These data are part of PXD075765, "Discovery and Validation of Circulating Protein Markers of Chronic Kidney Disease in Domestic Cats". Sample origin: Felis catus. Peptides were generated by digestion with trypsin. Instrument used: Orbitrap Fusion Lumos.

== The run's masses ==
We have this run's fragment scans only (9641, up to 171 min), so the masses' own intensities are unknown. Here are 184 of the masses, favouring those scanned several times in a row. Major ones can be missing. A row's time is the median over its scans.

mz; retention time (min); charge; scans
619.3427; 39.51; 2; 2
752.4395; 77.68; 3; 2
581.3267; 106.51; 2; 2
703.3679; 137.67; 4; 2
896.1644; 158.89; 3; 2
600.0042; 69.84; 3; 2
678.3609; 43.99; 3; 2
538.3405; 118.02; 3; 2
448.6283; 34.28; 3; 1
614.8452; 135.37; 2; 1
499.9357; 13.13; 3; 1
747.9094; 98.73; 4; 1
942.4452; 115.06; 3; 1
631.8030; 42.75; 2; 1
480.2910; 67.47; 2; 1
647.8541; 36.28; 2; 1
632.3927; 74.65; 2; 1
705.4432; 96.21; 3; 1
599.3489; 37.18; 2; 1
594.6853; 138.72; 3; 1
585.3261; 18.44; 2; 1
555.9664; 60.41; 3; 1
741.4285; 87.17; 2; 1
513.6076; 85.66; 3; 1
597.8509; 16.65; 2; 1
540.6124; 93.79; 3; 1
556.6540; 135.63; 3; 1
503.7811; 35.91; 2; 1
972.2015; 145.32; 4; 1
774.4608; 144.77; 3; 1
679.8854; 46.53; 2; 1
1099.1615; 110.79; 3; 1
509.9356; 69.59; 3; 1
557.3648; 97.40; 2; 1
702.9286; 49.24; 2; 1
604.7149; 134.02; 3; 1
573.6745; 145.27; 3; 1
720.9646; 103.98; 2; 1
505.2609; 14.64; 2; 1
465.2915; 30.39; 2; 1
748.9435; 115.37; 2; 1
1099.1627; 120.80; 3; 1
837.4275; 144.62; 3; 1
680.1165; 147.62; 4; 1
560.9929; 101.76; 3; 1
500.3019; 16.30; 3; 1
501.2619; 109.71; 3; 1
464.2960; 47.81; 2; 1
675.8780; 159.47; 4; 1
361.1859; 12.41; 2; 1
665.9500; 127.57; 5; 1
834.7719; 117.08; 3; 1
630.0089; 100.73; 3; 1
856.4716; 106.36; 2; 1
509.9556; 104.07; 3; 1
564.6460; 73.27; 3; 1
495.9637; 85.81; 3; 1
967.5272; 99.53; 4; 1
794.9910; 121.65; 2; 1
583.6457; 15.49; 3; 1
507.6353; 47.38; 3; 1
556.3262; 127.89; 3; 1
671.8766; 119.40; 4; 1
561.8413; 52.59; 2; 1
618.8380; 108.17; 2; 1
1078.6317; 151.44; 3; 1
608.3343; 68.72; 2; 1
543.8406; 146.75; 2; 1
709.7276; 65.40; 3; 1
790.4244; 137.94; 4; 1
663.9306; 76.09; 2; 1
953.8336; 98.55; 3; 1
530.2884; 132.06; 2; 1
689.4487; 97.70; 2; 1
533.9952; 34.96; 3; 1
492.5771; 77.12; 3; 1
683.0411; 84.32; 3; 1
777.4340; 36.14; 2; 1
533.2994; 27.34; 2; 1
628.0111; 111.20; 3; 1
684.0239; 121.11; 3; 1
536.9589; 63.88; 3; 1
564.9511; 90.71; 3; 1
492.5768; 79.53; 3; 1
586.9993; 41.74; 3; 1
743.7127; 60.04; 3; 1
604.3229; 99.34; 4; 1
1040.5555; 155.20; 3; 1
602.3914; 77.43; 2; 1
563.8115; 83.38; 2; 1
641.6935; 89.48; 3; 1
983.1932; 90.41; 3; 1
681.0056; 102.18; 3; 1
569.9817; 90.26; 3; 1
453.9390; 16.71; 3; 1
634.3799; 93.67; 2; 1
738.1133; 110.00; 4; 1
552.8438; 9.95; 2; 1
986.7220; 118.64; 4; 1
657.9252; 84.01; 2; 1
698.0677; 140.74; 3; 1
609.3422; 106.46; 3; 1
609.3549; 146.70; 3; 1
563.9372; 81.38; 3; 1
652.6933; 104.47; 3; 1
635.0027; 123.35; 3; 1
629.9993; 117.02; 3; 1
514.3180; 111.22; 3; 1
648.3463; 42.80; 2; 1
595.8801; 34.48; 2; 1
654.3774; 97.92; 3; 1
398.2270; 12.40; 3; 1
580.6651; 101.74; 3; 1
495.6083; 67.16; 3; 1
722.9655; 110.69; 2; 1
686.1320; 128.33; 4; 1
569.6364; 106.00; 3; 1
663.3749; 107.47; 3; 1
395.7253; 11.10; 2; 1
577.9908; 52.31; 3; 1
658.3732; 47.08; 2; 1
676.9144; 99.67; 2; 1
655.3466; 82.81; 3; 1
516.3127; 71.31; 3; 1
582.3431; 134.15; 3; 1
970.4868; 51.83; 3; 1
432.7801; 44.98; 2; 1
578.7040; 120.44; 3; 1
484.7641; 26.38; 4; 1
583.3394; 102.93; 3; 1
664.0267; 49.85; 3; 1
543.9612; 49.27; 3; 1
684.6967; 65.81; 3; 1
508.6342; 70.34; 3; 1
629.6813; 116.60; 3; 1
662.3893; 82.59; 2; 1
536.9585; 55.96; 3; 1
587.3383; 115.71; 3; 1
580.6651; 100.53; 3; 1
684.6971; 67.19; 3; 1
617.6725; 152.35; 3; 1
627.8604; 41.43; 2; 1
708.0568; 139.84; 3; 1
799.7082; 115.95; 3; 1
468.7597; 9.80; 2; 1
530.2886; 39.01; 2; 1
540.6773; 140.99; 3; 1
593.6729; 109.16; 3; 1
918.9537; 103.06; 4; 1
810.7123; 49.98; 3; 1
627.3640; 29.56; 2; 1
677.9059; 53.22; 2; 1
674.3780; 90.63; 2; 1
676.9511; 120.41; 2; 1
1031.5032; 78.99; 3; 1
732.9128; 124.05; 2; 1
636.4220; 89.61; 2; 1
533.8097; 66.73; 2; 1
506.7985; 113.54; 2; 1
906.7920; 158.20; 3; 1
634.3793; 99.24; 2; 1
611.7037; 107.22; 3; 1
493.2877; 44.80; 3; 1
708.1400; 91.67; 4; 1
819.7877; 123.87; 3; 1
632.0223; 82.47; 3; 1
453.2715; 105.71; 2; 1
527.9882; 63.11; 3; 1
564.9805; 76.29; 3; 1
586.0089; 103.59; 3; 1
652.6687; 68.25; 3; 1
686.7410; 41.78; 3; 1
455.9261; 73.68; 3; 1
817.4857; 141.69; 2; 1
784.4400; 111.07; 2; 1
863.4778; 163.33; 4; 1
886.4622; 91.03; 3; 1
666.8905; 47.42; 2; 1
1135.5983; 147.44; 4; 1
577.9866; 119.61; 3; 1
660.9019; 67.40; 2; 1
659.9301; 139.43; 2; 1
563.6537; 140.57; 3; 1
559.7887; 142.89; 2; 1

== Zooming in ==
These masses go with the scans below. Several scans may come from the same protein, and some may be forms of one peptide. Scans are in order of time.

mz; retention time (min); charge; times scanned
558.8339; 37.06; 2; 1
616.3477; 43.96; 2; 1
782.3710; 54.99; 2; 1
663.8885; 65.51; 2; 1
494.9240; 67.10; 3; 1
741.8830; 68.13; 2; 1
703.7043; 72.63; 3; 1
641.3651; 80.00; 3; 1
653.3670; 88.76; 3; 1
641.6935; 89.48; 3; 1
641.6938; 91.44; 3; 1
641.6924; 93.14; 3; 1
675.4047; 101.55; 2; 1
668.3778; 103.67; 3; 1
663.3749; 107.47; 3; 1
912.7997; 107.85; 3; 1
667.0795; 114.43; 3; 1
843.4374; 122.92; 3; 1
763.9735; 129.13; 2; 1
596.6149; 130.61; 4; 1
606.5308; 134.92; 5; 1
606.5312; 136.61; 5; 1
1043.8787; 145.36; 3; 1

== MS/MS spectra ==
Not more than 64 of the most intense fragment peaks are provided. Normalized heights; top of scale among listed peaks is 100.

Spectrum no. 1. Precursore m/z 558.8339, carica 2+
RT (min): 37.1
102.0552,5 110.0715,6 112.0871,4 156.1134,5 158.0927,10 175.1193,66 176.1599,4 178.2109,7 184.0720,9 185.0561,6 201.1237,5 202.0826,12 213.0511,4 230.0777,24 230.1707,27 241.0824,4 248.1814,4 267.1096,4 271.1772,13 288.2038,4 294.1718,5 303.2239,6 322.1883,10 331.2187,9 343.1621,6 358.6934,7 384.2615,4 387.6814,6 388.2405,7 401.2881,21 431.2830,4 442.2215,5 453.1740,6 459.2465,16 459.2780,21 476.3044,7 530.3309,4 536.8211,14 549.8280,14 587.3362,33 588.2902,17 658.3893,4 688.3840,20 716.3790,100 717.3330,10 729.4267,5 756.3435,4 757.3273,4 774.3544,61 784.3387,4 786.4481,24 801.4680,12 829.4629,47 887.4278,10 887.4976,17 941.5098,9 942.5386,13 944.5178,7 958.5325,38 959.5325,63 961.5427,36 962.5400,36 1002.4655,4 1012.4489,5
Best candidate: [TMT6plex]-TGAQELLR [99%]
Protein: Gelsolin (GSN, A0ABI7X3H6)
Ions assigned:
* 175.1193 = y1
* 288.2038 = y2
* 401.2881 = y3
* 530.3309 = y4
* 658.3893 = y5
* 729.4267 = y6
* 786.4481 = y7
* 331.2187 = b1
* 388.2405 = b2
* 459.2780 = b3
* 587.3362 = b4
* 716.3790 = b5
* 829.4629 = b6
* 942.5386 = b7
* 158.0927 = y1-17
* 271.1772 = y2-17
* 384.2615 = y3-17
* 303.2239 = a1
* 431.2830 = a3
* 688.3840 = a5
* 801.4680 = a6
* 549.8280 = p-18(2+)
* 102.0552 = imm. E
* 112.0871 = imm. R-17
* 230.1707 = whole tag

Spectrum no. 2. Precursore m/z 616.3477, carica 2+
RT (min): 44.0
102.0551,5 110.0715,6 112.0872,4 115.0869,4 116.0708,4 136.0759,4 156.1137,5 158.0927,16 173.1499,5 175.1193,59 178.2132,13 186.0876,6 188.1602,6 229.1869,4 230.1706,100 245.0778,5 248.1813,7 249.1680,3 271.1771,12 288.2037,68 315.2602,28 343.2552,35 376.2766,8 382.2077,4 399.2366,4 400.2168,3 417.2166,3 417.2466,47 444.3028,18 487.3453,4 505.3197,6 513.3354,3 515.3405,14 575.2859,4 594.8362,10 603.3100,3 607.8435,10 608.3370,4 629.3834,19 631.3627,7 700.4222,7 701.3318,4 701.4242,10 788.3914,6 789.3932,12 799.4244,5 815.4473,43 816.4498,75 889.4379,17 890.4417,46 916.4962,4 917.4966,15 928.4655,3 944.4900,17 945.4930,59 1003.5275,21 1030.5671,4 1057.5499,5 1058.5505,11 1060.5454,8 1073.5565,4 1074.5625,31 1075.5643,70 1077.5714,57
Best candidate: [TMT6plex]-ITANADELR [99%]
Protein: Apolipoprotein A-IV (APOA4, M3W955)
Ions assigned:
* 175.1193 = y1
* 288.2037 = y2
* 417.2466 = y3
* 603.3100 = y5
* 788.3914 = y7
* 889.4379 = y8
* 343.2552 = b1
* 444.3028 = b2
* 515.3405 = b3
* 629.3834 = b4
* 700.4222 = b5
* 815.4473 = b6
* 944.4900 = b7
* 158.0927 = y1-17
* 271.1771 = y2-17
* 399.2366 = y3-18
* 400.2168 = y3-17
* 315.2602 = a1
* 487.3453 = a3
* 916.4962 = a7
* 102.0551 = imm. E
* 112.0872 = imm. R-17
* 230.1706 = whole tag

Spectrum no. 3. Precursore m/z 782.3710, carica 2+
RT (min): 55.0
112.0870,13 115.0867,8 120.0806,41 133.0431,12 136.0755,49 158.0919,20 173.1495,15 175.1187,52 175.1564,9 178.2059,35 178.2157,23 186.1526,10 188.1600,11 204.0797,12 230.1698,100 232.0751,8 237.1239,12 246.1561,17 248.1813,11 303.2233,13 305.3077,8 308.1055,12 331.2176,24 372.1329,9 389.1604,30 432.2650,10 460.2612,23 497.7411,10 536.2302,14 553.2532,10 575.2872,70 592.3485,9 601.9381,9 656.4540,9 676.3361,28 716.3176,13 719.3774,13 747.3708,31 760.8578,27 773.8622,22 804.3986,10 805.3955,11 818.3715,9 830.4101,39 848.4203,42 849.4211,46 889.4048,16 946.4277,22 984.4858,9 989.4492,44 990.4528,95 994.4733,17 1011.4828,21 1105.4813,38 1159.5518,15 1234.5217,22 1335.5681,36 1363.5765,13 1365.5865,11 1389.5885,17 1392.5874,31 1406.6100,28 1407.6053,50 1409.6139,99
Best candidate: [TMT6plex]-TEDTATYFC[Carbamidomethyl]AR [99%]
Protein: a variant or close relative of IgH variable region (A0A291NGT2)
Ions assigned:
* 175.1187 = y1
* 246.1561 = y2
* 553.2532 = y4
* 716.3176 = y5
* 989.4492 = y8
* 331.2176 = b1
* 460.2612 = b2
* 575.2872 = b3
* 676.3361 = b4
* 747.3708 = b5
* 848.4203 = b6
* 1011.4828 = b7
* 158.0919 = y1-17
* 389.1604 = y3-17
* 536.2302 = y4-17
* 830.4101 = b6-18
* 303.2233 = a1
* 432.2650 = a2
* 719.3774 = a5
* 773.8622 = p-17(2+)
* 112.0870 = imm. R-17
* 120.0806 = imm. F
* 133.0431 = imm. C(cam)
* 136.0755 = imm. Y
* 230.1698 = whole tag

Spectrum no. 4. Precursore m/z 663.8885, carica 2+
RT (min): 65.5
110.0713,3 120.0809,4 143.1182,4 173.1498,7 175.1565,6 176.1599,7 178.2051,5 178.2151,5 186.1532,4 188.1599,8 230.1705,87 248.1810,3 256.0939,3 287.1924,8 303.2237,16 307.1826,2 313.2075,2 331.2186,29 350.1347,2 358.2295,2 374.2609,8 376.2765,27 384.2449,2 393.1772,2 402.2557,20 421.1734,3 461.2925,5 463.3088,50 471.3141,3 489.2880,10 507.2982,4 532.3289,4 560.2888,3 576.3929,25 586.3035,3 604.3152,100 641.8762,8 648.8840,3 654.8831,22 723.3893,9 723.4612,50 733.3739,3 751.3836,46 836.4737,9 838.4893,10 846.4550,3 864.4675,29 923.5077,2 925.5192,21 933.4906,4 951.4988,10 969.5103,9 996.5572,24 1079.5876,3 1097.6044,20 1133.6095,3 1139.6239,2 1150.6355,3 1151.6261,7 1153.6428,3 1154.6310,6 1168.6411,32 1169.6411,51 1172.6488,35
Best candidate: [TMT6plex]-TASDFISK[TMT6plex] [99%]
Protein: Gelsolin (GSN, A0ABI7X3H6)
Ions assigned:
* 376.2765 = y1
* 463.3088 = y2
* 576.3929 = y3
* 723.4612 = y4
* 838.4893 = y5
* 925.5192 = y6
* 996.5572 = y7
* 331.2186 = b1
* 402.2557 = b2
* 489.2880 = b3
* 604.3152 = b4
* 751.3836 = b5
* 864.4675 = b6
* 951.4988 = b7
* 384.2449 = b2-18
* 586.3035 = b4-18
* 733.3739 = b5-18
* 846.4550 = b6-18
* 933.4906 = b7-18
* 303.2237 = a1
* 374.2609 = a2
* 461.2925 = a3
* 723.3893 = a5
* 836.4737 = a6
* 923.5077 = a7
* 654.8831 = p-18(2+)
* 350.1347 = internal SDF
* 421.1734 = internal ASDF
* 120.0809 = imm. F
* 230.1705 = whole tag

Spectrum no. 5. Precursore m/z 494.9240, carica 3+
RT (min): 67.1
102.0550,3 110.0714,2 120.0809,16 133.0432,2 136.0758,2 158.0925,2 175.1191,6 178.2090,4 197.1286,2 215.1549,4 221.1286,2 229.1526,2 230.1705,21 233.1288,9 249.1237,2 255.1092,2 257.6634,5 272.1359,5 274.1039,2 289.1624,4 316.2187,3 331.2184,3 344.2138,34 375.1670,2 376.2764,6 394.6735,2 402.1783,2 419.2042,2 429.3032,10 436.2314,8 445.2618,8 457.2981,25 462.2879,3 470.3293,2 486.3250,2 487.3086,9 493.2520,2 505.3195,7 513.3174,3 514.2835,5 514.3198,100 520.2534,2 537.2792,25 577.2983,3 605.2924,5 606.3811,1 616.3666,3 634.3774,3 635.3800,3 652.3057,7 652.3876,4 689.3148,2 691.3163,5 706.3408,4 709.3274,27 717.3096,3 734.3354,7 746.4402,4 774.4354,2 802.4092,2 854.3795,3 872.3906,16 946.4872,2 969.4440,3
Best candidate: [TMT6plex]-NLGPYGDTFNR [99%]
Protein: Apolipoprotein A-IV (APOA4, M3W955)
Ions assigned:
* 175.1191 = y1
* 289.1624 = y2
* 436.2314 = y3
* 537.2792 = y4
* 652.3057 = y5
* 709.3274 = y6
* 872.3906 = y7
* 969.4440 = y8
* 344.2138 = b1
* 457.2981 = b2
* 514.3198 = b3
* 774.4354 = b5
* 946.4872 = b7
* 158.0925 = y1-17
* 272.1359 = y2-17
* 419.2042 = y3-17
* 520.2534 = y4-17
* 691.3163 = y6-18
* 854.3795 = y7-18
* 316.2187 = a1
* 429.3032 = a2
* 486.3250 = a3
* 746.4402 = a5
* 221.1286 = internal TF-28
* 249.1237 = internal TF
* 274.1039 = internal GDT
* 375.1670 = internal GPYG
* 120.0809 = imm. F
* 136.0758 = imm. Y
* 230.1705 = whole tag

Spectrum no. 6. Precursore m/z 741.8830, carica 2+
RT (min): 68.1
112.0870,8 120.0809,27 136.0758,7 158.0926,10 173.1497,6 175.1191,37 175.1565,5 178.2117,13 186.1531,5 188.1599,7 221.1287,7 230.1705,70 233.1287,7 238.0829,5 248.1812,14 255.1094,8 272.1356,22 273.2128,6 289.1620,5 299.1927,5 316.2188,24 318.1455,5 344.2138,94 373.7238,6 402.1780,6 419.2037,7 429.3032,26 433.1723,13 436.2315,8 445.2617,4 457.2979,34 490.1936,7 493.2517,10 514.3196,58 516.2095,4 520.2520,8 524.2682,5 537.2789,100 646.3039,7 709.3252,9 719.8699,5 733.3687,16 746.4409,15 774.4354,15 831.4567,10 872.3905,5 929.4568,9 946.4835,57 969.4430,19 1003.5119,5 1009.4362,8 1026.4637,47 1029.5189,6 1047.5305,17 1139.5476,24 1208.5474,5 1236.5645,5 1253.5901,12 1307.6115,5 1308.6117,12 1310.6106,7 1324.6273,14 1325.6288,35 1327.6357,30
The same neutral mass as scan 5, at another charge. Recurring here: that scan's b7, y1, y2, y3, y4, y6, y7 and y8.
Best candidate: [TMT6plex]-NLGPYGDTFNR [99%]
Protein: Apolipoprotein A-IV (APOA4, M3W955)
Ions assigned:
* 175.1191 = y1
* 289.1620 = y2
* 436.2315 = y3
* 537.2789 = y4
* 709.3252 = y6
* 872.3905 = y7
* 969.4430 = y8
* 1026.4637 = y9
* 1139.5476 = y10
* 344.2138 = b1
* 457.2979 = b2
* 514.3196 = b3
* 774.4354 = b5
* 831.4567 = b6
* 946.4835 = b7
* 1047.5305 = b8
* 158.0926 = y1-17
* 272.1356 = y2-17
* 419.2037 = y3-17
* 520.2520 = y4-17
* 318.1455 = y5-17(2+)
* 1009.4362 = y9-17
* 929.4568 = b7-17
* 1029.5189 = b8-18
* 316.2188 = a1
* 429.3032 = a2
* 746.4409 = a5
* 733.3687 = p-17(2+)
* 433.1723 = internal PYGD
* 112.0870 = imm. R-17
* 120.0809 = imm. F
* 136.0758 = imm. Y
* 230.1705 = whole tag

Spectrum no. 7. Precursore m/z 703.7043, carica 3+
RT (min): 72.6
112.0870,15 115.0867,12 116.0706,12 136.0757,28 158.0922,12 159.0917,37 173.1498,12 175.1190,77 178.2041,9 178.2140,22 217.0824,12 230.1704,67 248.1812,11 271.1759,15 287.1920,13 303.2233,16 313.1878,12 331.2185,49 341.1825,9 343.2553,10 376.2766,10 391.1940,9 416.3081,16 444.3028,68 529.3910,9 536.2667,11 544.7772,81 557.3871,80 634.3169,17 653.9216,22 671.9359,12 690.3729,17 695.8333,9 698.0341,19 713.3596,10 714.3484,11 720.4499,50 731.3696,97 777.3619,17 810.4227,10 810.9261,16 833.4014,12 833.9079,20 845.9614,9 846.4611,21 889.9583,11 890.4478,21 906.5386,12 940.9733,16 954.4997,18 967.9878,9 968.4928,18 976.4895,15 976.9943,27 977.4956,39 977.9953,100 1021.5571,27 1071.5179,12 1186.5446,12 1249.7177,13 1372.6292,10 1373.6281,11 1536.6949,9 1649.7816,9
Best candidate: [TMT6plex]-TIIYWDNSRPSGVSER [99%]
Protein: Ig lambda variable (A0A291NH79)
Ions assigned:
* 175.1190 = y1
* 391.1940 = y3
* 634.3169 = y6
* 731.3696 = y7
* 544.7772 = y10(2+)
* 833.4014 = y14(2+)
* 331.2185 = b1
* 444.3028 = b2
* 557.3871 = b3
* 720.4499 = b4
* 906.5386 = b5
* 1021.5571 = b6
* 810.4227 = b12(2+)
* 967.9878 = b15(2+)
* 158.0922 = y1-17
* 713.3596 = y7-18
* 714.3484 = y7-17
* 1071.5179 = y10-17
* 536.2667 = y10-17(2+)
* 1186.5446 = y11-17
* 1372.6292 = y12-17
* 303.2233 = a1
* 416.3081 = a2
* 529.3910 = a3
* 698.0341 = p-17(3+)
* 217.0824 = internal SE
* 341.1825 = internal PSGV
* 112.0870 = imm. R-17
* 136.0757 = imm. Y
* 159.0917 = imm. W
* 230.1704 = whole tag
* 810.9261 = b12(2+) iso1
* 833.9079 = y14(2+) iso1
* 968.4928 = b15(2+) iso1
* 1373.6281 = y12-17 iso1

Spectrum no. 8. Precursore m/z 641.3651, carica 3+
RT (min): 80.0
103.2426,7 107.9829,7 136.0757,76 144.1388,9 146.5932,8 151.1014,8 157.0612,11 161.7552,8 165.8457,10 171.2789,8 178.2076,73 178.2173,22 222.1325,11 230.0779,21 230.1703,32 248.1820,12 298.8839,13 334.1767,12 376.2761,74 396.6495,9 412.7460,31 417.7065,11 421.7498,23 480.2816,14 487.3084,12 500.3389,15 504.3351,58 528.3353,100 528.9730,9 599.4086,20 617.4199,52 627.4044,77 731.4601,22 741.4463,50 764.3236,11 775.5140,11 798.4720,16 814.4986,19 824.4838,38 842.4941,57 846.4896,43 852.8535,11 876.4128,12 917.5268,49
Best candidate: [TMT6plex]-LGQVNTYADNLQK[TMT6plex] [99%]
Protein: Apolipoprotein A-IV (APOA4, M3W955)
Ions assigned:
* 376.2761 = y1
* 504.3351 = y2
* 617.4199 = y3
* 731.4601 = y4
* 846.4896 = y5
* 917.5268 = y6
* 528.3353 = b3
* 627.4044 = b4
* 741.4463 = b5
* 842.4941 = b6
* 487.3084 = y2-17
* 599.4086 = y3-18
* 824.4838 = b6-18
* 500.3389 = a3
* 814.4986 = a6
* 230.0779 = internal DN
* 136.0757 = imm. Y
* 230.1703 = whole tag

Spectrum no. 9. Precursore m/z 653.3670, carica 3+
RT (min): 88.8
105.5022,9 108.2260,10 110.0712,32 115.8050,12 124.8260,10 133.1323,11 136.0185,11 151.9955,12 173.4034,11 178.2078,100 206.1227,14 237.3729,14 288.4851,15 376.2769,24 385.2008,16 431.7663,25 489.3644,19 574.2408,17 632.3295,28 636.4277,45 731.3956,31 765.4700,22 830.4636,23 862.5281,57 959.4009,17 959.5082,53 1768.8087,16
Best candidate: [TMT6plex]-PSSMVVEHPEFLK[TMT6plex] [99%]
Protein: Gelsolin (GSN, A0ABI7X3H6)
Ions assigned:
* 376.2769 = y1
* 489.3644 = y2
* 636.4277 = y3
* 765.4700 = y4
* 862.5281 = y5
* 431.7663 = y5(2+)
* 632.3295 = b4
* 731.3956 = b5
* 830.4636 = b6
* 959.5082 = b7
* 110.0712 = imm. H

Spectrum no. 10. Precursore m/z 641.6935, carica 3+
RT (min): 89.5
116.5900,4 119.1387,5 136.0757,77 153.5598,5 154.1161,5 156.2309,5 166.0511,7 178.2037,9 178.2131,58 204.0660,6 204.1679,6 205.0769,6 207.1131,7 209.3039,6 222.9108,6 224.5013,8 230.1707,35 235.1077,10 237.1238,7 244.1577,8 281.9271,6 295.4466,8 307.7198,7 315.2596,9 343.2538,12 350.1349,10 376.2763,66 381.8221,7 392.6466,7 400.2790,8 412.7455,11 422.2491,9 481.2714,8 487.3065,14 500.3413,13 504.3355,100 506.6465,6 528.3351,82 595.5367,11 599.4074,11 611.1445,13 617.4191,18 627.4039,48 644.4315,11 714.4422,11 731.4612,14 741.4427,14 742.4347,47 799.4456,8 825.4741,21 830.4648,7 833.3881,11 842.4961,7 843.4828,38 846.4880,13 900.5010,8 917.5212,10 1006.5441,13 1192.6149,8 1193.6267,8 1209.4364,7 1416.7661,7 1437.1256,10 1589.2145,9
Compared with scan 8, the neutral mass is about 0.99 Da heavier. Shared peaks include scan 8's b3, b4, y1, y2, y3, y4, y5 and y6. Moved by the same mass: that scan's b5 to 742.4347, b6 to 843.4828.
Best candidate: [TMT6plex]-LGQVN[Deamidated]TYADNLQK[TMT6plex] [98%]
Protein: Apolipoprotein A-IV (APOA4, M3W955)
Ions assigned:
* 376.2763 = y1
* 504.3355 = y2
* 617.4191 = y3
* 731.4612 = y4
* 846.4880 = y5
* 917.5212 = y6
* 343.2538 = b1
* 400.2790 = b2
* 528.3351 = b3
* 627.4039 = b4
* 742.4347 = b5
* 843.4828 = b6
* 1006.5441 = b7
* 1192.6149 = b9
* 487.3065 = y2-17
* 244.1577 = y2-17(2+)
* 599.4074 = y3-18
* 714.4422 = y4-17
* 900.5010 = y6-17
* 825.4741 = b6-18
* 315.2596 = a1
* 500.3413 = a3
* 207.1131 = internal YA-28
* 235.1077 = internal YA
* 350.1349 = internal YAD
* 136.0757 = imm. Y
* 230.1707 = whole tag
* 1193.6267 = b9 iso1

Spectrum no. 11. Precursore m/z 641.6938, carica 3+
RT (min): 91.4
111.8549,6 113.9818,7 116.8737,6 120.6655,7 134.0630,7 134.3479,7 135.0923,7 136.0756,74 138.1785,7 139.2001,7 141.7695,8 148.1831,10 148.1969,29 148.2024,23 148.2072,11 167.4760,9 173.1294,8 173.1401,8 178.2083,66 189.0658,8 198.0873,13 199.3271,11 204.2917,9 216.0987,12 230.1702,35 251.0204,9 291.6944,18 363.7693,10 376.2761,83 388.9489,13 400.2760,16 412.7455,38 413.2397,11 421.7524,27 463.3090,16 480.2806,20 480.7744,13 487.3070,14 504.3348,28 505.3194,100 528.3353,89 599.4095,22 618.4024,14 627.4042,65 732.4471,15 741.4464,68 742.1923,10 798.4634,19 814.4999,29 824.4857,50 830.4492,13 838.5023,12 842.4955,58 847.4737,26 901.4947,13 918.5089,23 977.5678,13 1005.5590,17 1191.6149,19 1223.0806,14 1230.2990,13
Same precursor as scan 10, but 2 min later. A modification may sit on another residue here, which would move the fragments between the two sites. The peaks in common include scan 10's b2, b3, b4 and y1.
Best candidate: [TMT6plex]-LGQVNTYADNLQ[Deamidated]K[TMT6plex] [98%]
Protein: Apolipoprotein A-IV (APOA4, M3W955)
Ions assigned:
* 376.2761 = y1
* 505.3194 = y2
* 618.4024 = y3
* 732.4471 = y4
* 847.4737 = y5
* 918.5089 = y6
* 400.2760 = b2
* 528.3353 = b3
* 627.4042 = b4
* 741.4464 = b5
* 842.4955 = b6
* 1005.5590 = b7
* 1191.6149 = b9
* 487.3070 = y2-18
* 830.4492 = y5-17
* 824.4857 = b6-18
* 599.4095 = a4
* 814.4999 = a6
* 977.5678 = a7
* 198.0873 = internal NT-18
* 216.0987 = internal NT
* 136.0756 = imm. Y
* 230.1702 = whole tag

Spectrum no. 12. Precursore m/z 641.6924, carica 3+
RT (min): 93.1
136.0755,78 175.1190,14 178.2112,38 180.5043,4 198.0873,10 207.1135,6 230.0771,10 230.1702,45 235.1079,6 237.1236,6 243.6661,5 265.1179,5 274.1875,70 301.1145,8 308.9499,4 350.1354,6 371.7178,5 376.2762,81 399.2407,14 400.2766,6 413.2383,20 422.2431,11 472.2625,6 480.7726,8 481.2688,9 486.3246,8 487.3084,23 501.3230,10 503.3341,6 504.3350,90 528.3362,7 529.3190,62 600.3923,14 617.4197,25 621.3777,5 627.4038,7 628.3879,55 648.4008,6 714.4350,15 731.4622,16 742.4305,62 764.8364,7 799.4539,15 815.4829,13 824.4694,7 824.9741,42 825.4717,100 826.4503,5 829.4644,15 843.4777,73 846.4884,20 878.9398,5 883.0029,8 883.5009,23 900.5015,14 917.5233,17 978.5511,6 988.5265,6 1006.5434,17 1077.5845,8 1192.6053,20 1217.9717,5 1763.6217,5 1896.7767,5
Same precursor as scan 10, but 4 min later. A modification may sit on another residue here, which would move the fragments between the two sites. The peaks in common include that scan's b7, b9, y1, y2, y3, y4, y5 and y6.
Best candidate: [TMT6plex]-LGQ[Deamidated]VNTYADNLQK[TMT6plex] [98%]
Protein: Apolipoprotein A-IV (APOA4, M3W955)
Ions assigned:
* 376.2762 = y1
* 504.3350 = y2
* 617.4197 = y3
* 731.4622 = y4
* 846.4884 = y5
* 917.5233 = y6
* 400.2766 = b2
* 529.3190 = b3
* 628.3879 = b4
* 742.4305 = b5
* 843.4777 = b6
* 1006.5434 = b7
* 1077.5845 = b8
* 1192.6053 = b9
* 486.3246 = y2-18
* 487.3084 = y2-17
* 600.3923 = y3-17
* 714.4350 = y4-17
* 829.4644 = y5-17
* 900.5015 = y6-17
* 825.4717 = b6-18
* 826.4503 = b6-17
* 988.5265 = b7-18
* 501.3230 = a3
* 815.4829 = a6
* 978.5511 = a7
* 207.1135 = internal YA-28
* 230.0771 = internal DN
* 235.1079 = internal YA
* 237.1236 = internal TY-28
* 265.1179 = internal TY
* 301.1145 = internal ADN
* 350.1354 = internal YAD
* 136.0755 = imm. Y
* 230.1702 = whole tag

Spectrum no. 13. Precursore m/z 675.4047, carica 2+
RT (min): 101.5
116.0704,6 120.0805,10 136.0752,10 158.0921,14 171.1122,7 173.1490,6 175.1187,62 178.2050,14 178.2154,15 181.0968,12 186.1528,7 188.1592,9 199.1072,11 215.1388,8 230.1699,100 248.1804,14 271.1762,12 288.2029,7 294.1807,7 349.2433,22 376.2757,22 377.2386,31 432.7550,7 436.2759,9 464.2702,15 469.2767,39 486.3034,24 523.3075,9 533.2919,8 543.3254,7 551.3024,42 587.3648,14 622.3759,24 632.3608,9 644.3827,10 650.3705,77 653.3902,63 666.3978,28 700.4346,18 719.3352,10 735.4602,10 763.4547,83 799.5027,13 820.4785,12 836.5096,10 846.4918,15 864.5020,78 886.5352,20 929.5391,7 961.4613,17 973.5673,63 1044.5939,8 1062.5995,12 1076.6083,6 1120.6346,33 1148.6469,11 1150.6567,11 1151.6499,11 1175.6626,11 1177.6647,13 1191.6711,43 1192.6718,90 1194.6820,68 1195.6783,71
Best candidate: [TMT6plex]-FSSVLTPTLR [99%]
Protein: Fibrinogen A-alpha chain (O97640)
Ions assigned:
* 175.1187 = y1
* 288.2029 = y2
* 486.3034 = y4
* 294.1807 = y5(2+)
* 700.4346 = y6
* 799.5027 = y7
* 886.5352 = y8
* 973.5673 = y9
* 377.2386 = b1
* 464.2702 = b2
* 551.3024 = b3
* 650.3705 = b4
* 763.4547 = b5
* 864.5020 = b6
* 1062.5995 = b8
* 158.0921 = y1-17
* 271.1762 = y2-17
* 469.2767 = y4-17
* 533.2919 = b3-18
* 632.3608 = b4-18
* 846.4918 = b6-18
* 1044.5939 = b8-18
* 349.2433 = a1
* 436.2759 = a2
* 523.3075 = a3
* 622.3759 = a4
* 735.4602 = a5
* 836.5096 = a6
* 666.3978 = p-18(2+)
* 171.1122 = internal TP-28
* 181.0968 = internal TP-18
* 199.1072 = internal TP
* 215.1388 = internal LT
* 120.0805 = imm. F
* 230.1699 = whole tag

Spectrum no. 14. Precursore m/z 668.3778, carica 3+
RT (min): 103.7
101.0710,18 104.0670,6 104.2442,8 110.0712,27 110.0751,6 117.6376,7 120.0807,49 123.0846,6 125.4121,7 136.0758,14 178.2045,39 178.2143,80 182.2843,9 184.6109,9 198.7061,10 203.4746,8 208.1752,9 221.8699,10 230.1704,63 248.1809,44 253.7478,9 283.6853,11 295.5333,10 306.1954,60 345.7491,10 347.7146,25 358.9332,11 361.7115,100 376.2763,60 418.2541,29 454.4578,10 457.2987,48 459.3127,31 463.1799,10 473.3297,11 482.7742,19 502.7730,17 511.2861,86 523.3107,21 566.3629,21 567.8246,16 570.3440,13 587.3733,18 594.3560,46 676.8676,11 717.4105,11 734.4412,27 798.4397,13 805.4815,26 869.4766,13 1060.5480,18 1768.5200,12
Best candidate: [TMT6plex]-LNHQLEGLAFQM[Oxidation]K[TMT6plex] [99%]
Protein: Apolipoprotein A-IV (APOA4, M3W955)
Ions assigned:
* 376.2763 = y1
* 523.3107 = y2
* 798.4397 = y4
* 869.4766 = y5
* 457.2987 = b2
* 594.3560 = b3
* 361.7115 = b4(2+)
* 418.2541 = b5(2+)
* 482.7742 = b6(2+)
* 511.2861 = b7(2+)
* 567.8246 = b8(2+)
* 459.3127 = y2-64
* 587.3733 = y3-64
* 734.4412 = y4-64
* 805.4815 = y5-64
* 502.7730 = b7-17(2+)
* 566.3629 = a3
* 101.0710 = imm. Q
* 110.0712 = imm. H
* 120.0807 = imm. F
* 230.1704 = whole tag

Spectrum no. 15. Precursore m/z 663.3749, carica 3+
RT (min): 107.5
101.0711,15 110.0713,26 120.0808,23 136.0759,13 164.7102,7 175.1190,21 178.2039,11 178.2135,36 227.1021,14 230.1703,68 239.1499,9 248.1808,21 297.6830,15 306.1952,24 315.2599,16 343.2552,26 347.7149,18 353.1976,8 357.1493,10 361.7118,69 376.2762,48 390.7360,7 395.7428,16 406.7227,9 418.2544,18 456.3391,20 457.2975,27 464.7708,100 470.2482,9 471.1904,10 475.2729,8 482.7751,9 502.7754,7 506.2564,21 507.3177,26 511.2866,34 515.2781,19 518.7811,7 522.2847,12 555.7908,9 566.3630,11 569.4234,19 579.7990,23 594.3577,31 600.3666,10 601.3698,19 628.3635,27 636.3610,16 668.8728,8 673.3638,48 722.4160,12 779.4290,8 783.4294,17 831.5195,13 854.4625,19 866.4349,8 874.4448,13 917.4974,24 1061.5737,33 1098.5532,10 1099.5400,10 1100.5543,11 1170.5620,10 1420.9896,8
Relative to scan 14, the neutral mass is about 15.01 Da lighter. Recurring here: scan 14's b2, b3, b4(2+), b5(2+), b6(2+), b7(2+) and y1. Moved by the same mass: scan 14's y4 to 783.4294, y5 to 854.4625.
Best candidate: [TMT6plex]-LNHQLEGLAFQ[Deamidated]MK[TMT6plex] [99%]
Protein: Apolipoprotein A-IV (APOA4, M3W955)
Ions assigned:
* 376.2762 = y1
* 507.3177 = y2
* 636.3610 = y3
* 783.4294 = y4
* 854.4625 = y5
* 343.2552 = b1
* 457.2975 = b2
* 594.3577 = b3
* 297.6830 = b3(2+)
* 722.4160 = b4
* 361.7118 = b4(2+)
* 418.2544 = b5(2+)
* 482.7751 = b6(2+)
* 511.2866 = b7(2+)
* 353.1976 = b4-17(2+)
* 502.7754 = b7-17(2+)
* 315.2599 = a1
* 566.3630 = a3
* 101.0711 = imm. Q
* 110.0713 = imm. H
* 120.0808 = imm. F
* 230.1703 = whole tag

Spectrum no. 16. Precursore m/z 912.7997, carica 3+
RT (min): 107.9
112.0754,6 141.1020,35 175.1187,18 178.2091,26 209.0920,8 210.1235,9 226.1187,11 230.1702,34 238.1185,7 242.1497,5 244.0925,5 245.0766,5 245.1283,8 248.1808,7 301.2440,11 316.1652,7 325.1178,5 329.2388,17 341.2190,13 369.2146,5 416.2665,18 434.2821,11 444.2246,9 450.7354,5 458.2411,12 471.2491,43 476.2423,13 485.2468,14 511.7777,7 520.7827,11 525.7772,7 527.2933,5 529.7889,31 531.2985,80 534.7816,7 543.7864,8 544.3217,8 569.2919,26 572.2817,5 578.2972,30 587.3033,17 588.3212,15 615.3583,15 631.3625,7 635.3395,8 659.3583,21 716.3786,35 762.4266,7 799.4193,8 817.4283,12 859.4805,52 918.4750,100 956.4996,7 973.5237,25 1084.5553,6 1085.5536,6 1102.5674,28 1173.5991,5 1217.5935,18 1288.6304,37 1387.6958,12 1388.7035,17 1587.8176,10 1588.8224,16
Best candidate: [TMT6plex]-VSNGAGTM[Oxidation]SVSLVADENPFAQGALR [99%]
Protein: Gelsolin (GSN, A0ABI7X3H6)
Ions assigned:
* 175.1187 = y1
* 544.3217 = y5
* 615.3583 = y6
* 762.4266 = y7
* 859.4805 = y8
* 973.5237 = y9
* 1102.5674 = y10
* 1217.5935 = y11
* 1288.6304 = y12
* 1387.6958 = y13
* 1587.8176 = y15
* 329.2388 = b1
* 527.2933 = y5-17
* 956.4996 = y9-17
* 1084.5553 = y10-18
* 799.4193 = b7-17
* 301.2440 = a1
* 242.1497 = internal GAL
* 316.1652 = internal PFA
* 444.2246 = internal PFAQ
* 572.2817 = internal PFAQGA
* 230.1702 = whole tag
* 1085.5536 = y10-18 iso1
* 1388.7035 = y13 iso1
* 1588.8224 = y15 iso1

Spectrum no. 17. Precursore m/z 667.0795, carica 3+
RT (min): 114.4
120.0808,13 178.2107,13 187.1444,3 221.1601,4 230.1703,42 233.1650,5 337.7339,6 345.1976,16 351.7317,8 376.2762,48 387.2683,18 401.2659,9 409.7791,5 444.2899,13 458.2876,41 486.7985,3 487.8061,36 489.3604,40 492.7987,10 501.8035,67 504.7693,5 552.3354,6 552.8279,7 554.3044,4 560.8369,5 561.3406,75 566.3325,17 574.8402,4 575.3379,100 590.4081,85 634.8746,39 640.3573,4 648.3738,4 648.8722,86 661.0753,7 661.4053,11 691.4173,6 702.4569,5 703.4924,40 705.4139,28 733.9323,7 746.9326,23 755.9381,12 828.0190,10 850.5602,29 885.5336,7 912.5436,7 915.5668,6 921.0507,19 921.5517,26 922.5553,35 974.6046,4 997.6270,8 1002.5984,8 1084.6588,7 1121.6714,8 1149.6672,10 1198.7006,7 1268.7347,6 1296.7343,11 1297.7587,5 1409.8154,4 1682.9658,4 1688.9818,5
Best candidate: [TMT6plex]-DK[TMT6plex]VNSFFITLK[TMT6plex] [99%]
Protein: Apolipoprotein A-IV (APOA4, M3W955)
Ions assigned:
* 376.2762 = y1
* 489.3604 = y2
* 590.4081 = y3
* 703.4924 = y4
* 850.5602 = y5
* 997.6270 = y6
* 1084.6588 = y7
* 1198.7006 = y8
* 828.0190 = y10(2+)
* 345.1976 = b1
* 702.4569 = b2
* 351.7317 = b2(2+)
* 401.2659 = b3(2+)
* 915.5668 = b4
* 458.2876 = b4(2+)
* 1002.5984 = b5
* 501.8035 = b5(2+)
* 1149.6672 = b6
* 575.3379 = b6(2+)
* 1296.7343 = b7
* 648.8722 = b7(2+)
* 1409.8154 = b8
* 705.4139 = b8(2+)
* 755.9381 = b9(2+)
* 492.7987 = b5-18(2+)
* 566.3325 = b6-18(2+)
* 640.3573 = b7-17(2+)
* 746.9326 = b9-18(2+)
* 974.6046 = a5
* 1121.6714 = a6
* 1268.7347 = a7
* 661.0753 = p-18(3+)
* 661.4053 = p-17(3+)
* 120.0808 = imm. F
* 230.1703 = whole tag

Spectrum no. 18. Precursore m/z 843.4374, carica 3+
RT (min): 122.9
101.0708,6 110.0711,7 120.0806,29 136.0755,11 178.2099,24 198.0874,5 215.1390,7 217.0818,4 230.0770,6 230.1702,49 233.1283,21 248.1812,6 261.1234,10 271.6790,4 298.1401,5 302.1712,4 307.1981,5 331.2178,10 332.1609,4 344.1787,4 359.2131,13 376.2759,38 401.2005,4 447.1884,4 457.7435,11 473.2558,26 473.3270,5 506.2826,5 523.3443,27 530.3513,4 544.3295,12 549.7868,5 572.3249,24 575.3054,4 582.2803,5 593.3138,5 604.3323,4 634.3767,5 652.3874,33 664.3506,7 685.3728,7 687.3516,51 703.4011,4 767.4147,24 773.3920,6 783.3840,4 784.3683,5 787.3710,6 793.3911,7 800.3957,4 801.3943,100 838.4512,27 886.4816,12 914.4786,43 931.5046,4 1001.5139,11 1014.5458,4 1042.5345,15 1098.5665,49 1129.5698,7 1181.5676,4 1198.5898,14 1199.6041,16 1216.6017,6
Best candidate: [TMT6plex]-ENVDNLQSSLTPYADEFK[TMT6plex] [99%]
Protein: Apolipoprotein A-IV (APOA4, M3W955)
Ions assigned:
* 376.2759 = y1
* 523.3443 = y2
* 652.3874 = y3
* 767.4147 = y4
* 838.4512 = y5
* 1001.5139 = y6
* 1098.5665 = y7
* 549.7868 = y7(2+)
* 1199.6041 = y8
* 359.2131 = b1
* 473.2558 = b2
* 572.3249 = b3
* 687.3516 = b4
* 801.3943 = b5
* 914.4786 = b6
* 1042.5345 = b7
* 1129.5698 = b8
* 1216.6017 = b9
* 634.3767 = y3-18
* 783.3840 = b5-18
* 784.3683 = b5-17
* 1198.5898 = b9-18
* 331.2178 = a1
* 544.3295 = a3
* 886.4816 = a6
* 1014.5458 = a7
* 215.1390 = internal LT
* 230.0770 = internal DN
* 233.1283 = internal PY-28
* 261.1234 = internal PY
* 302.1712 = internal SLT
* 332.1609 = internal PYA
* 447.1884 = internal PYAD
* 101.0708 = imm. Q
* 120.0806 = imm. F
* 136.0755 = imm. Y
* 230.1702 = whole tag

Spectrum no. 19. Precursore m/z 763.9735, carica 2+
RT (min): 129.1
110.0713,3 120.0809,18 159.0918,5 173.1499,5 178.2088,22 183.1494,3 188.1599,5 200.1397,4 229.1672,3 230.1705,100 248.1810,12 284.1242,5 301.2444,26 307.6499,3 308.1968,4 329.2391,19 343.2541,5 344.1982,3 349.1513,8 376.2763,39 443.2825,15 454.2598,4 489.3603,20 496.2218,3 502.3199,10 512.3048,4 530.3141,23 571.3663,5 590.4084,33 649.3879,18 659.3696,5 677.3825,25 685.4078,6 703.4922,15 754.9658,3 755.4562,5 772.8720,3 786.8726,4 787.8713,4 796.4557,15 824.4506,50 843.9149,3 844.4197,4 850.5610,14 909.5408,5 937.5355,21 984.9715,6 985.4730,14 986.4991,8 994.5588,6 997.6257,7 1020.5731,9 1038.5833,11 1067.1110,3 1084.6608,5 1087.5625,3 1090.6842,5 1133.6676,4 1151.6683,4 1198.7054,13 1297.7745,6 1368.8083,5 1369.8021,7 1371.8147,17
Relative to scan 17, the neutral mass is about 472.28 Da lighter. Shared peaks include that scan's y1, y2, y3, y4, y5, y6, y7 and y8. Moved by the same mass: scan 17's b4 to 443.2825 (b2 here), b5 to 530.3141 (b3 here), b6 to 677.3825 (b4 here), b7 to 824.4506 (b5 here), b8 to 937.5355 (b6 here).
Best candidate: [TMT6plex]-VNSFFITLK[TMT6plex] [99%]
Protein: Apolipoprotein A-IV (APOA4, M3W955)
Ions assigned:
* 376.2763 = y1
* 489.3603 = y2
* 590.4084 = y3
* 703.4922 = y4
* 850.5610 = y5
* 997.6257 = y6
* 1084.6608 = y7
* 1198.7054 = y8
* 329.2391 = b1
* 443.2825 = b2
* 530.3141 = b3
* 677.3825 = b4
* 824.4506 = b5
* 937.5355 = b6
* 1038.5833 = b7
* 1151.6683 = b8
* 512.3048 = b3-18
* 659.3696 = b4-18
* 1020.5731 = b7-18
* 301.2444 = a1
* 502.3199 = a3
* 649.3879 = a4
* 796.4557 = a5
* 909.5408 = a6
* 754.9658 = p-18(2+)
* 755.4562 = p-17(2+)
* 349.1513 = internal NSF
* 496.2218 = internal NSFF
* 120.0809 = imm. F
* 230.1705 = whole tag

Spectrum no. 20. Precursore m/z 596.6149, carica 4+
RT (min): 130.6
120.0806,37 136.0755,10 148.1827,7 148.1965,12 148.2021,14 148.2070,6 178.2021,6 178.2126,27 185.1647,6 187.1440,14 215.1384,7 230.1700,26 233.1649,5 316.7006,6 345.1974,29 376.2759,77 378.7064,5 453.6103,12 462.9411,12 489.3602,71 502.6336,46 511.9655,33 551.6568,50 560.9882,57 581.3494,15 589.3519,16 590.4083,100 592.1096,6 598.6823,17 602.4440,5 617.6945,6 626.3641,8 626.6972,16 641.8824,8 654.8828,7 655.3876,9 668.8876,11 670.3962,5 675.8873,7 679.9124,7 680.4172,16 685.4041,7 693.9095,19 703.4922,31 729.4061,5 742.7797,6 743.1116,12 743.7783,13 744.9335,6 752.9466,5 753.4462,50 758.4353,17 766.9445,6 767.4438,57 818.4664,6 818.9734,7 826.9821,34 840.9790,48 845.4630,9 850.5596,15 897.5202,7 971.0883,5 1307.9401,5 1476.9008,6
Relative to scan 17, this peptide measures about 384.21 Da heavier. Shared peaks include that scan's b1, y1, y2, y3, y4 and y5. Shifted by that mass, divided by the ion's charge: scan 17's b5(2+) to 693.9095 (b8(2+) here), b6(2+) to 767.4438 (b9(2+) here), b7(2+) to 840.9790 (b10(2+) here), b8(2+) to 897.5202 (b11(2+) here).
Best candidate: [TMT6plex]-DLRDK[TMT6plex]VNSFFITLK[TMT6plex] [95%]
Protein: Apolipoprotein A-IV (APOA4, M3W955)
Ions assigned:
* 376.2759 = y1
* 489.3602 = y2
* 590.4083 = y3
* 703.4922 = y4
* 850.5596 = y5
* 680.4172 = y13(3+)
* 345.1974 = b1
* 729.4061 = b4
* 693.9095 = b8(2+)
* 462.9411 = b8(3+)
* 767.4438 = b9(2+)
* 511.9655 = b9(3+)
* 840.9790 = b10(2+)
* 560.9882 = b10(3+)
* 897.5202 = b11(2+)
* 598.6823 = b11(3+)
* 641.8824 = b7-17(2+)
* 758.4353 = b9-18(2+)
* 592.1096 = p-18(4+)
* 187.1440 = internal IT-28
* 215.1384 = internal IT
* 120.0806 = imm. F
* 230.1700 = whole tag

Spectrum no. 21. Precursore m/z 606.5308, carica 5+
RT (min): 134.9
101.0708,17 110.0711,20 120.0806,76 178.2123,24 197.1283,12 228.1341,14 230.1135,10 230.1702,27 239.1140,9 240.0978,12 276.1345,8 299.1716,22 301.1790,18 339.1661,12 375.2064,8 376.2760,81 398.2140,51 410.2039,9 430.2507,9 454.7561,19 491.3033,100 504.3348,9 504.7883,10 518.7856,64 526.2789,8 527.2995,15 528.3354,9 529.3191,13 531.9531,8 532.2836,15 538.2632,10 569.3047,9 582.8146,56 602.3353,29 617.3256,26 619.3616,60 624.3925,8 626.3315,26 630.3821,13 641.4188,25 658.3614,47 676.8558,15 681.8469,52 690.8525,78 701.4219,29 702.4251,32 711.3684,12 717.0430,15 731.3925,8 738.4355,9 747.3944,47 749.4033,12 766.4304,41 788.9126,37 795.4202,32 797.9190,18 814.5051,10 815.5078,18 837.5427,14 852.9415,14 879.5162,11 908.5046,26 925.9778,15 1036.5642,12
Best candidate: [TMT6plex]-EAVEHLQQSELTQQLNALFQDK[TMT6plex] selected as M+1 [99%]
Protein: Apolipoprotein A-IV (APOA4, M3W955)
Ions assigned:
* 376.2760 = y1
* 491.3033 = y2
* 619.3616 = y3
* 766.4304 = y4
* 879.5162 = y5
* 430.2507 = b2
* 529.3191 = b3
* 658.3614 = b4
* 795.4202 = b5
* 398.2140 = b5(2+)
* 908.5046 = b6
* 454.7561 = b6(2+)
* 1036.5642 = b7
* 518.7856 = b7(2+)
* 582.8146 = b8(2+)
* 626.3315 = b9(2+)
* 690.8525 = b10(2+)
* 747.3944 = b11(2+)
* 797.9190 = b12(2+)
* 925.9778 = b14(2+)
* 602.3353 = y3-17
* 301.1790 = y3-18(2+)
* 749.4033 = y4-17
* 375.2064 = y4-17(2+)
* 617.3256 = b9-18(2+)
* 681.8469 = b10-18(2+)
* 788.9126 = b12-18(2+)
* 852.9415 = b13-18(2+)
* 228.1341 = internal LN
* 230.1135 = internal TQ
* 276.1345 = internal FQ
* 299.1716 = internal LNA
* 101.0708 = imm. Q
* 110.0711 = imm. H
* 120.0806 = imm. F
* 230.1702 = whole tag

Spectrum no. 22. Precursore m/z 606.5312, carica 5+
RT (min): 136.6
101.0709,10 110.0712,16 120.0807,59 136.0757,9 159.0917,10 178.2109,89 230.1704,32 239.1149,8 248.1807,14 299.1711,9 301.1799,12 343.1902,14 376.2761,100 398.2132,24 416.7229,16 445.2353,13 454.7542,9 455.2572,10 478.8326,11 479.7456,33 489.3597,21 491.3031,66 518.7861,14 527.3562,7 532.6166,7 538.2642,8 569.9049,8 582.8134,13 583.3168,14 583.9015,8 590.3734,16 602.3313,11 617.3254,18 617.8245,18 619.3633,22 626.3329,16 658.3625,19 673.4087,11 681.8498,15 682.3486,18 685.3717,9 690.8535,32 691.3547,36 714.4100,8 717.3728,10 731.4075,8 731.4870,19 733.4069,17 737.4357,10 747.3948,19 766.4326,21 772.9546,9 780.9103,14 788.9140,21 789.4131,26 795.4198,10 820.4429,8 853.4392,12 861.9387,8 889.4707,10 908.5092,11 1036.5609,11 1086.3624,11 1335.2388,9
Best candidate: [TMT6plex]-EAVEHLQQSELTQQLNALFQDK[TMT6plex] selected as M+1 [99%]
Protein: Apolipoprotein A-IV (APOA4, M3W955)
Ions assigned:
* 376.2761 = y1
* 491.3031 = y2
* 619.3633 = y3
* 766.4326 = y4
* 658.3625 = b4
* 795.4198 = b5
* 398.2132 = b5(2+)
* 908.5092 = b6
* 454.7542 = b6(2+)
* 1036.5609 = b7
* 518.7861 = b7(2+)
* 582.8134 = b8(2+)
* 626.3329 = b9(2+)
* 690.8535 = b10(2+)
* 747.3948 = b11(2+)
* 861.9387 = b13(2+)
* 602.3313 = y3-17
* 301.1799 = y3-18(2+)
* 617.3254 = b9-18(2+)
* 617.8245 = b9-17(2+)
* 681.8498 = b10-18(2+)
* 682.3486 = b10-17(2+)
* 788.9140 = b12-18(2+)
* 789.4131 = b12-17(2+)
* 853.4392 = b13-17(2+)
* 299.1711 = internal LNA
* 101.0709 = imm. Q
* 110.0712 = imm. H
* 120.0807 = imm. F
* 230.1704 = whole tag
* 455.2572 = b6(2+) iso1
* 583.3168 = b8(2+) iso1
* 691.3547 = b10(2+) iso1

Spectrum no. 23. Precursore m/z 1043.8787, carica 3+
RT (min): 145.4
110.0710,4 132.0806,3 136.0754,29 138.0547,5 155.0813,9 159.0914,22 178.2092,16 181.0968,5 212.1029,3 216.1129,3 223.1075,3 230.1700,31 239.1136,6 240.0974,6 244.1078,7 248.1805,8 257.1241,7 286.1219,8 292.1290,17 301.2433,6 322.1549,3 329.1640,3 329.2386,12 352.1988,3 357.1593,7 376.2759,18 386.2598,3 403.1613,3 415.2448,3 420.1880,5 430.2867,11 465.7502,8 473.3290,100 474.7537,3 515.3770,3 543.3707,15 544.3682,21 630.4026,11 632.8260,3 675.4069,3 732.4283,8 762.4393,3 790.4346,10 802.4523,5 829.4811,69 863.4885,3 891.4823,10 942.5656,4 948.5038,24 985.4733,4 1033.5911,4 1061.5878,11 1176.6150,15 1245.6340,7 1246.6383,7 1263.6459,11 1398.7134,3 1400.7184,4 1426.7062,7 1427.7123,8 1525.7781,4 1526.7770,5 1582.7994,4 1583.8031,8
Best candidate: [TMT6plex]-VTISC[Carbamidomethyl]TGIDSYVGWYQQIPGMAPK[TMT6plex] [99%]
Protein: Ig lambda variable (A0A291NH88)
Ions assigned:
* 376.2759 = y1
* 473.3290 = y2
* 544.3682 = y3
* 675.4069 = y4
* 732.4283 = y5
* 829.4811 = y6
* 415.2448 = y6(2+)
* 942.5656 = y7
* 329.2386 = b1
* 430.2867 = b2
* 543.3707 = b3
* 630.4026 = b4
* 790.4346 = b5
* 891.4823 = b6
* 948.5038 = b7
* 1061.5878 = b8
* 1176.6150 = b9
* 1263.6459 = b10
* 1426.7062 = b11
* 1525.7781 = b12
* 1582.7994 = b13
* 1245.6340 = b10-18
* 301.2433 = a1
* 515.3770 = a3
* 762.4393 = a5
* 863.4885 = a6
* 1033.5911 = a8
* 1398.7134 = a11
* 155.0813 = internal PG
* 216.1129 = internal GW-28
* 244.1078 = internal GW
* 257.1241 = internal QQ
* 286.1219 = internal PGM
* 292.1290 = internal YQ
* 357.1593 = internal PGMA
* 420.1880 = internal YQQ
* 136.0754 = imm. Y
* 159.0914 = imm. W
* 230.1700 = whole tag
* 1246.6383 = b10-18 iso1
* 1427.7123 = b11 iso1
* 1526.7770 = b12 iso1

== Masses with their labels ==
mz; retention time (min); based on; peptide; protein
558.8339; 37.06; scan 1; [TMT6plex]-TGAQELLR; GSN
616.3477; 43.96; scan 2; [TMT6plex]-ITANADELR; APOA4
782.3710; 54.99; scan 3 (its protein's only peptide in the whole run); [TMT6plex]-TEDTATYFC[Carbamidomethyl]AR; a variant or close relative of IgH variable region (A0A291NGT2) (rests on one peptide)
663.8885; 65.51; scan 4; [TMT6plex]-TASDFISK[TMT6plex]; GSN
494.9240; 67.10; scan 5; [TMT6plex]-NLGPYGDTFNR; APOA4
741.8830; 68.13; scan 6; [TMT6plex]-NLGPYGDTFNR; APOA4
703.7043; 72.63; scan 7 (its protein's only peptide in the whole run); [TMT6plex]-TIIYWDNSRPSGVSER; Ig lambda variable (A0A291NH79) (rests on one peptide)
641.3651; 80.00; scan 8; [TMT6plex]-LGQVNTYADNLQK[TMT6plex]; APOA4
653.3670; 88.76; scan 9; [TMT6plex]-PSSMVVEHPEFLK[TMT6plex]; GSN
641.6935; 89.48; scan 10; [TMT6plex]-LGQVN[Deamidated]TYADNLQK[TMT6plex]; APOA4
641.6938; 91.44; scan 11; [TMT6plex]-LGQVNTYADNLQ[Deamidated]K[TMT6plex]; APOA4
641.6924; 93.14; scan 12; [TMT6plex]-LGQ[Deamidated]VNTYADNLQK[TMT6plex]; APOA4
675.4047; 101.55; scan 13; [TMT6plex]-FSSVLTPTLR; Fibrinogen A-alpha chain (O97640)
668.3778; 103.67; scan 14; [TMT6plex]-LNHQLEGLAFQM[Oxidation]K[TMT6plex]; APOA4
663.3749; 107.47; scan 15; [TMT6plex]-LNHQLEGLAFQ[Deamidated]MK[TMT6plex]; APOA4
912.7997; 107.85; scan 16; [TMT6plex]-VSNGAGTM[Oxidation]SVSLVADENPFAQGALR; GSN
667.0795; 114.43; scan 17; [TMT6plex]-DK[TMT6plex]VNSFFITLK[TMT6plex]; APOA4
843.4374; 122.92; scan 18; [TMT6plex]-ENVDNLQSSLTPYADEFK[TMT6plex]; APOA4
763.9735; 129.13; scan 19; [TMT6plex]-VNSFFITLK[TMT6plex]; APOA4
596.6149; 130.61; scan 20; [TMT6plex]-DLRDK[TMT6plex]VNSFFITLK[TMT6plex]; APOA4
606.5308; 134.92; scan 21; [TMT6plex]-EAVEHLQQSELTQQLNALFQDK[TMT6plex] selected as M+1; APOA4
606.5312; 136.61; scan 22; [TMT6plex]-EAVEHLQQSELTQQLNALFQDK[TMT6plex] selected as M+1; APOA4
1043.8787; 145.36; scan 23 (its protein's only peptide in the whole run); [TMT6plex]-VTISC[Carbamidomethyl]TGIDSYVGWYQQIPGMAPK[TMT6plex]; Ig lambda variable (A0A291NH88) (rests on one peptide)

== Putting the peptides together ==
- Scans 1, 4, 9 and 16: 4 peptides of Gelsolin (GSN, A0ABI7X3H6). These scans cover residues 58-70, 312-336, 370-377 and 625-632 of its 791 residues.
- Scans 2, 5, 6, 8, 10, 11, 12, 14, 15, 17, 18, 19, 20, 21 and 22: 9 peptides of Apolipoprotein A-IV (APOA4, M3W955). These scans cover residues 44-78, 170-187, 234-246, 256-264, 306-316 and 346-359 of its 382 residues.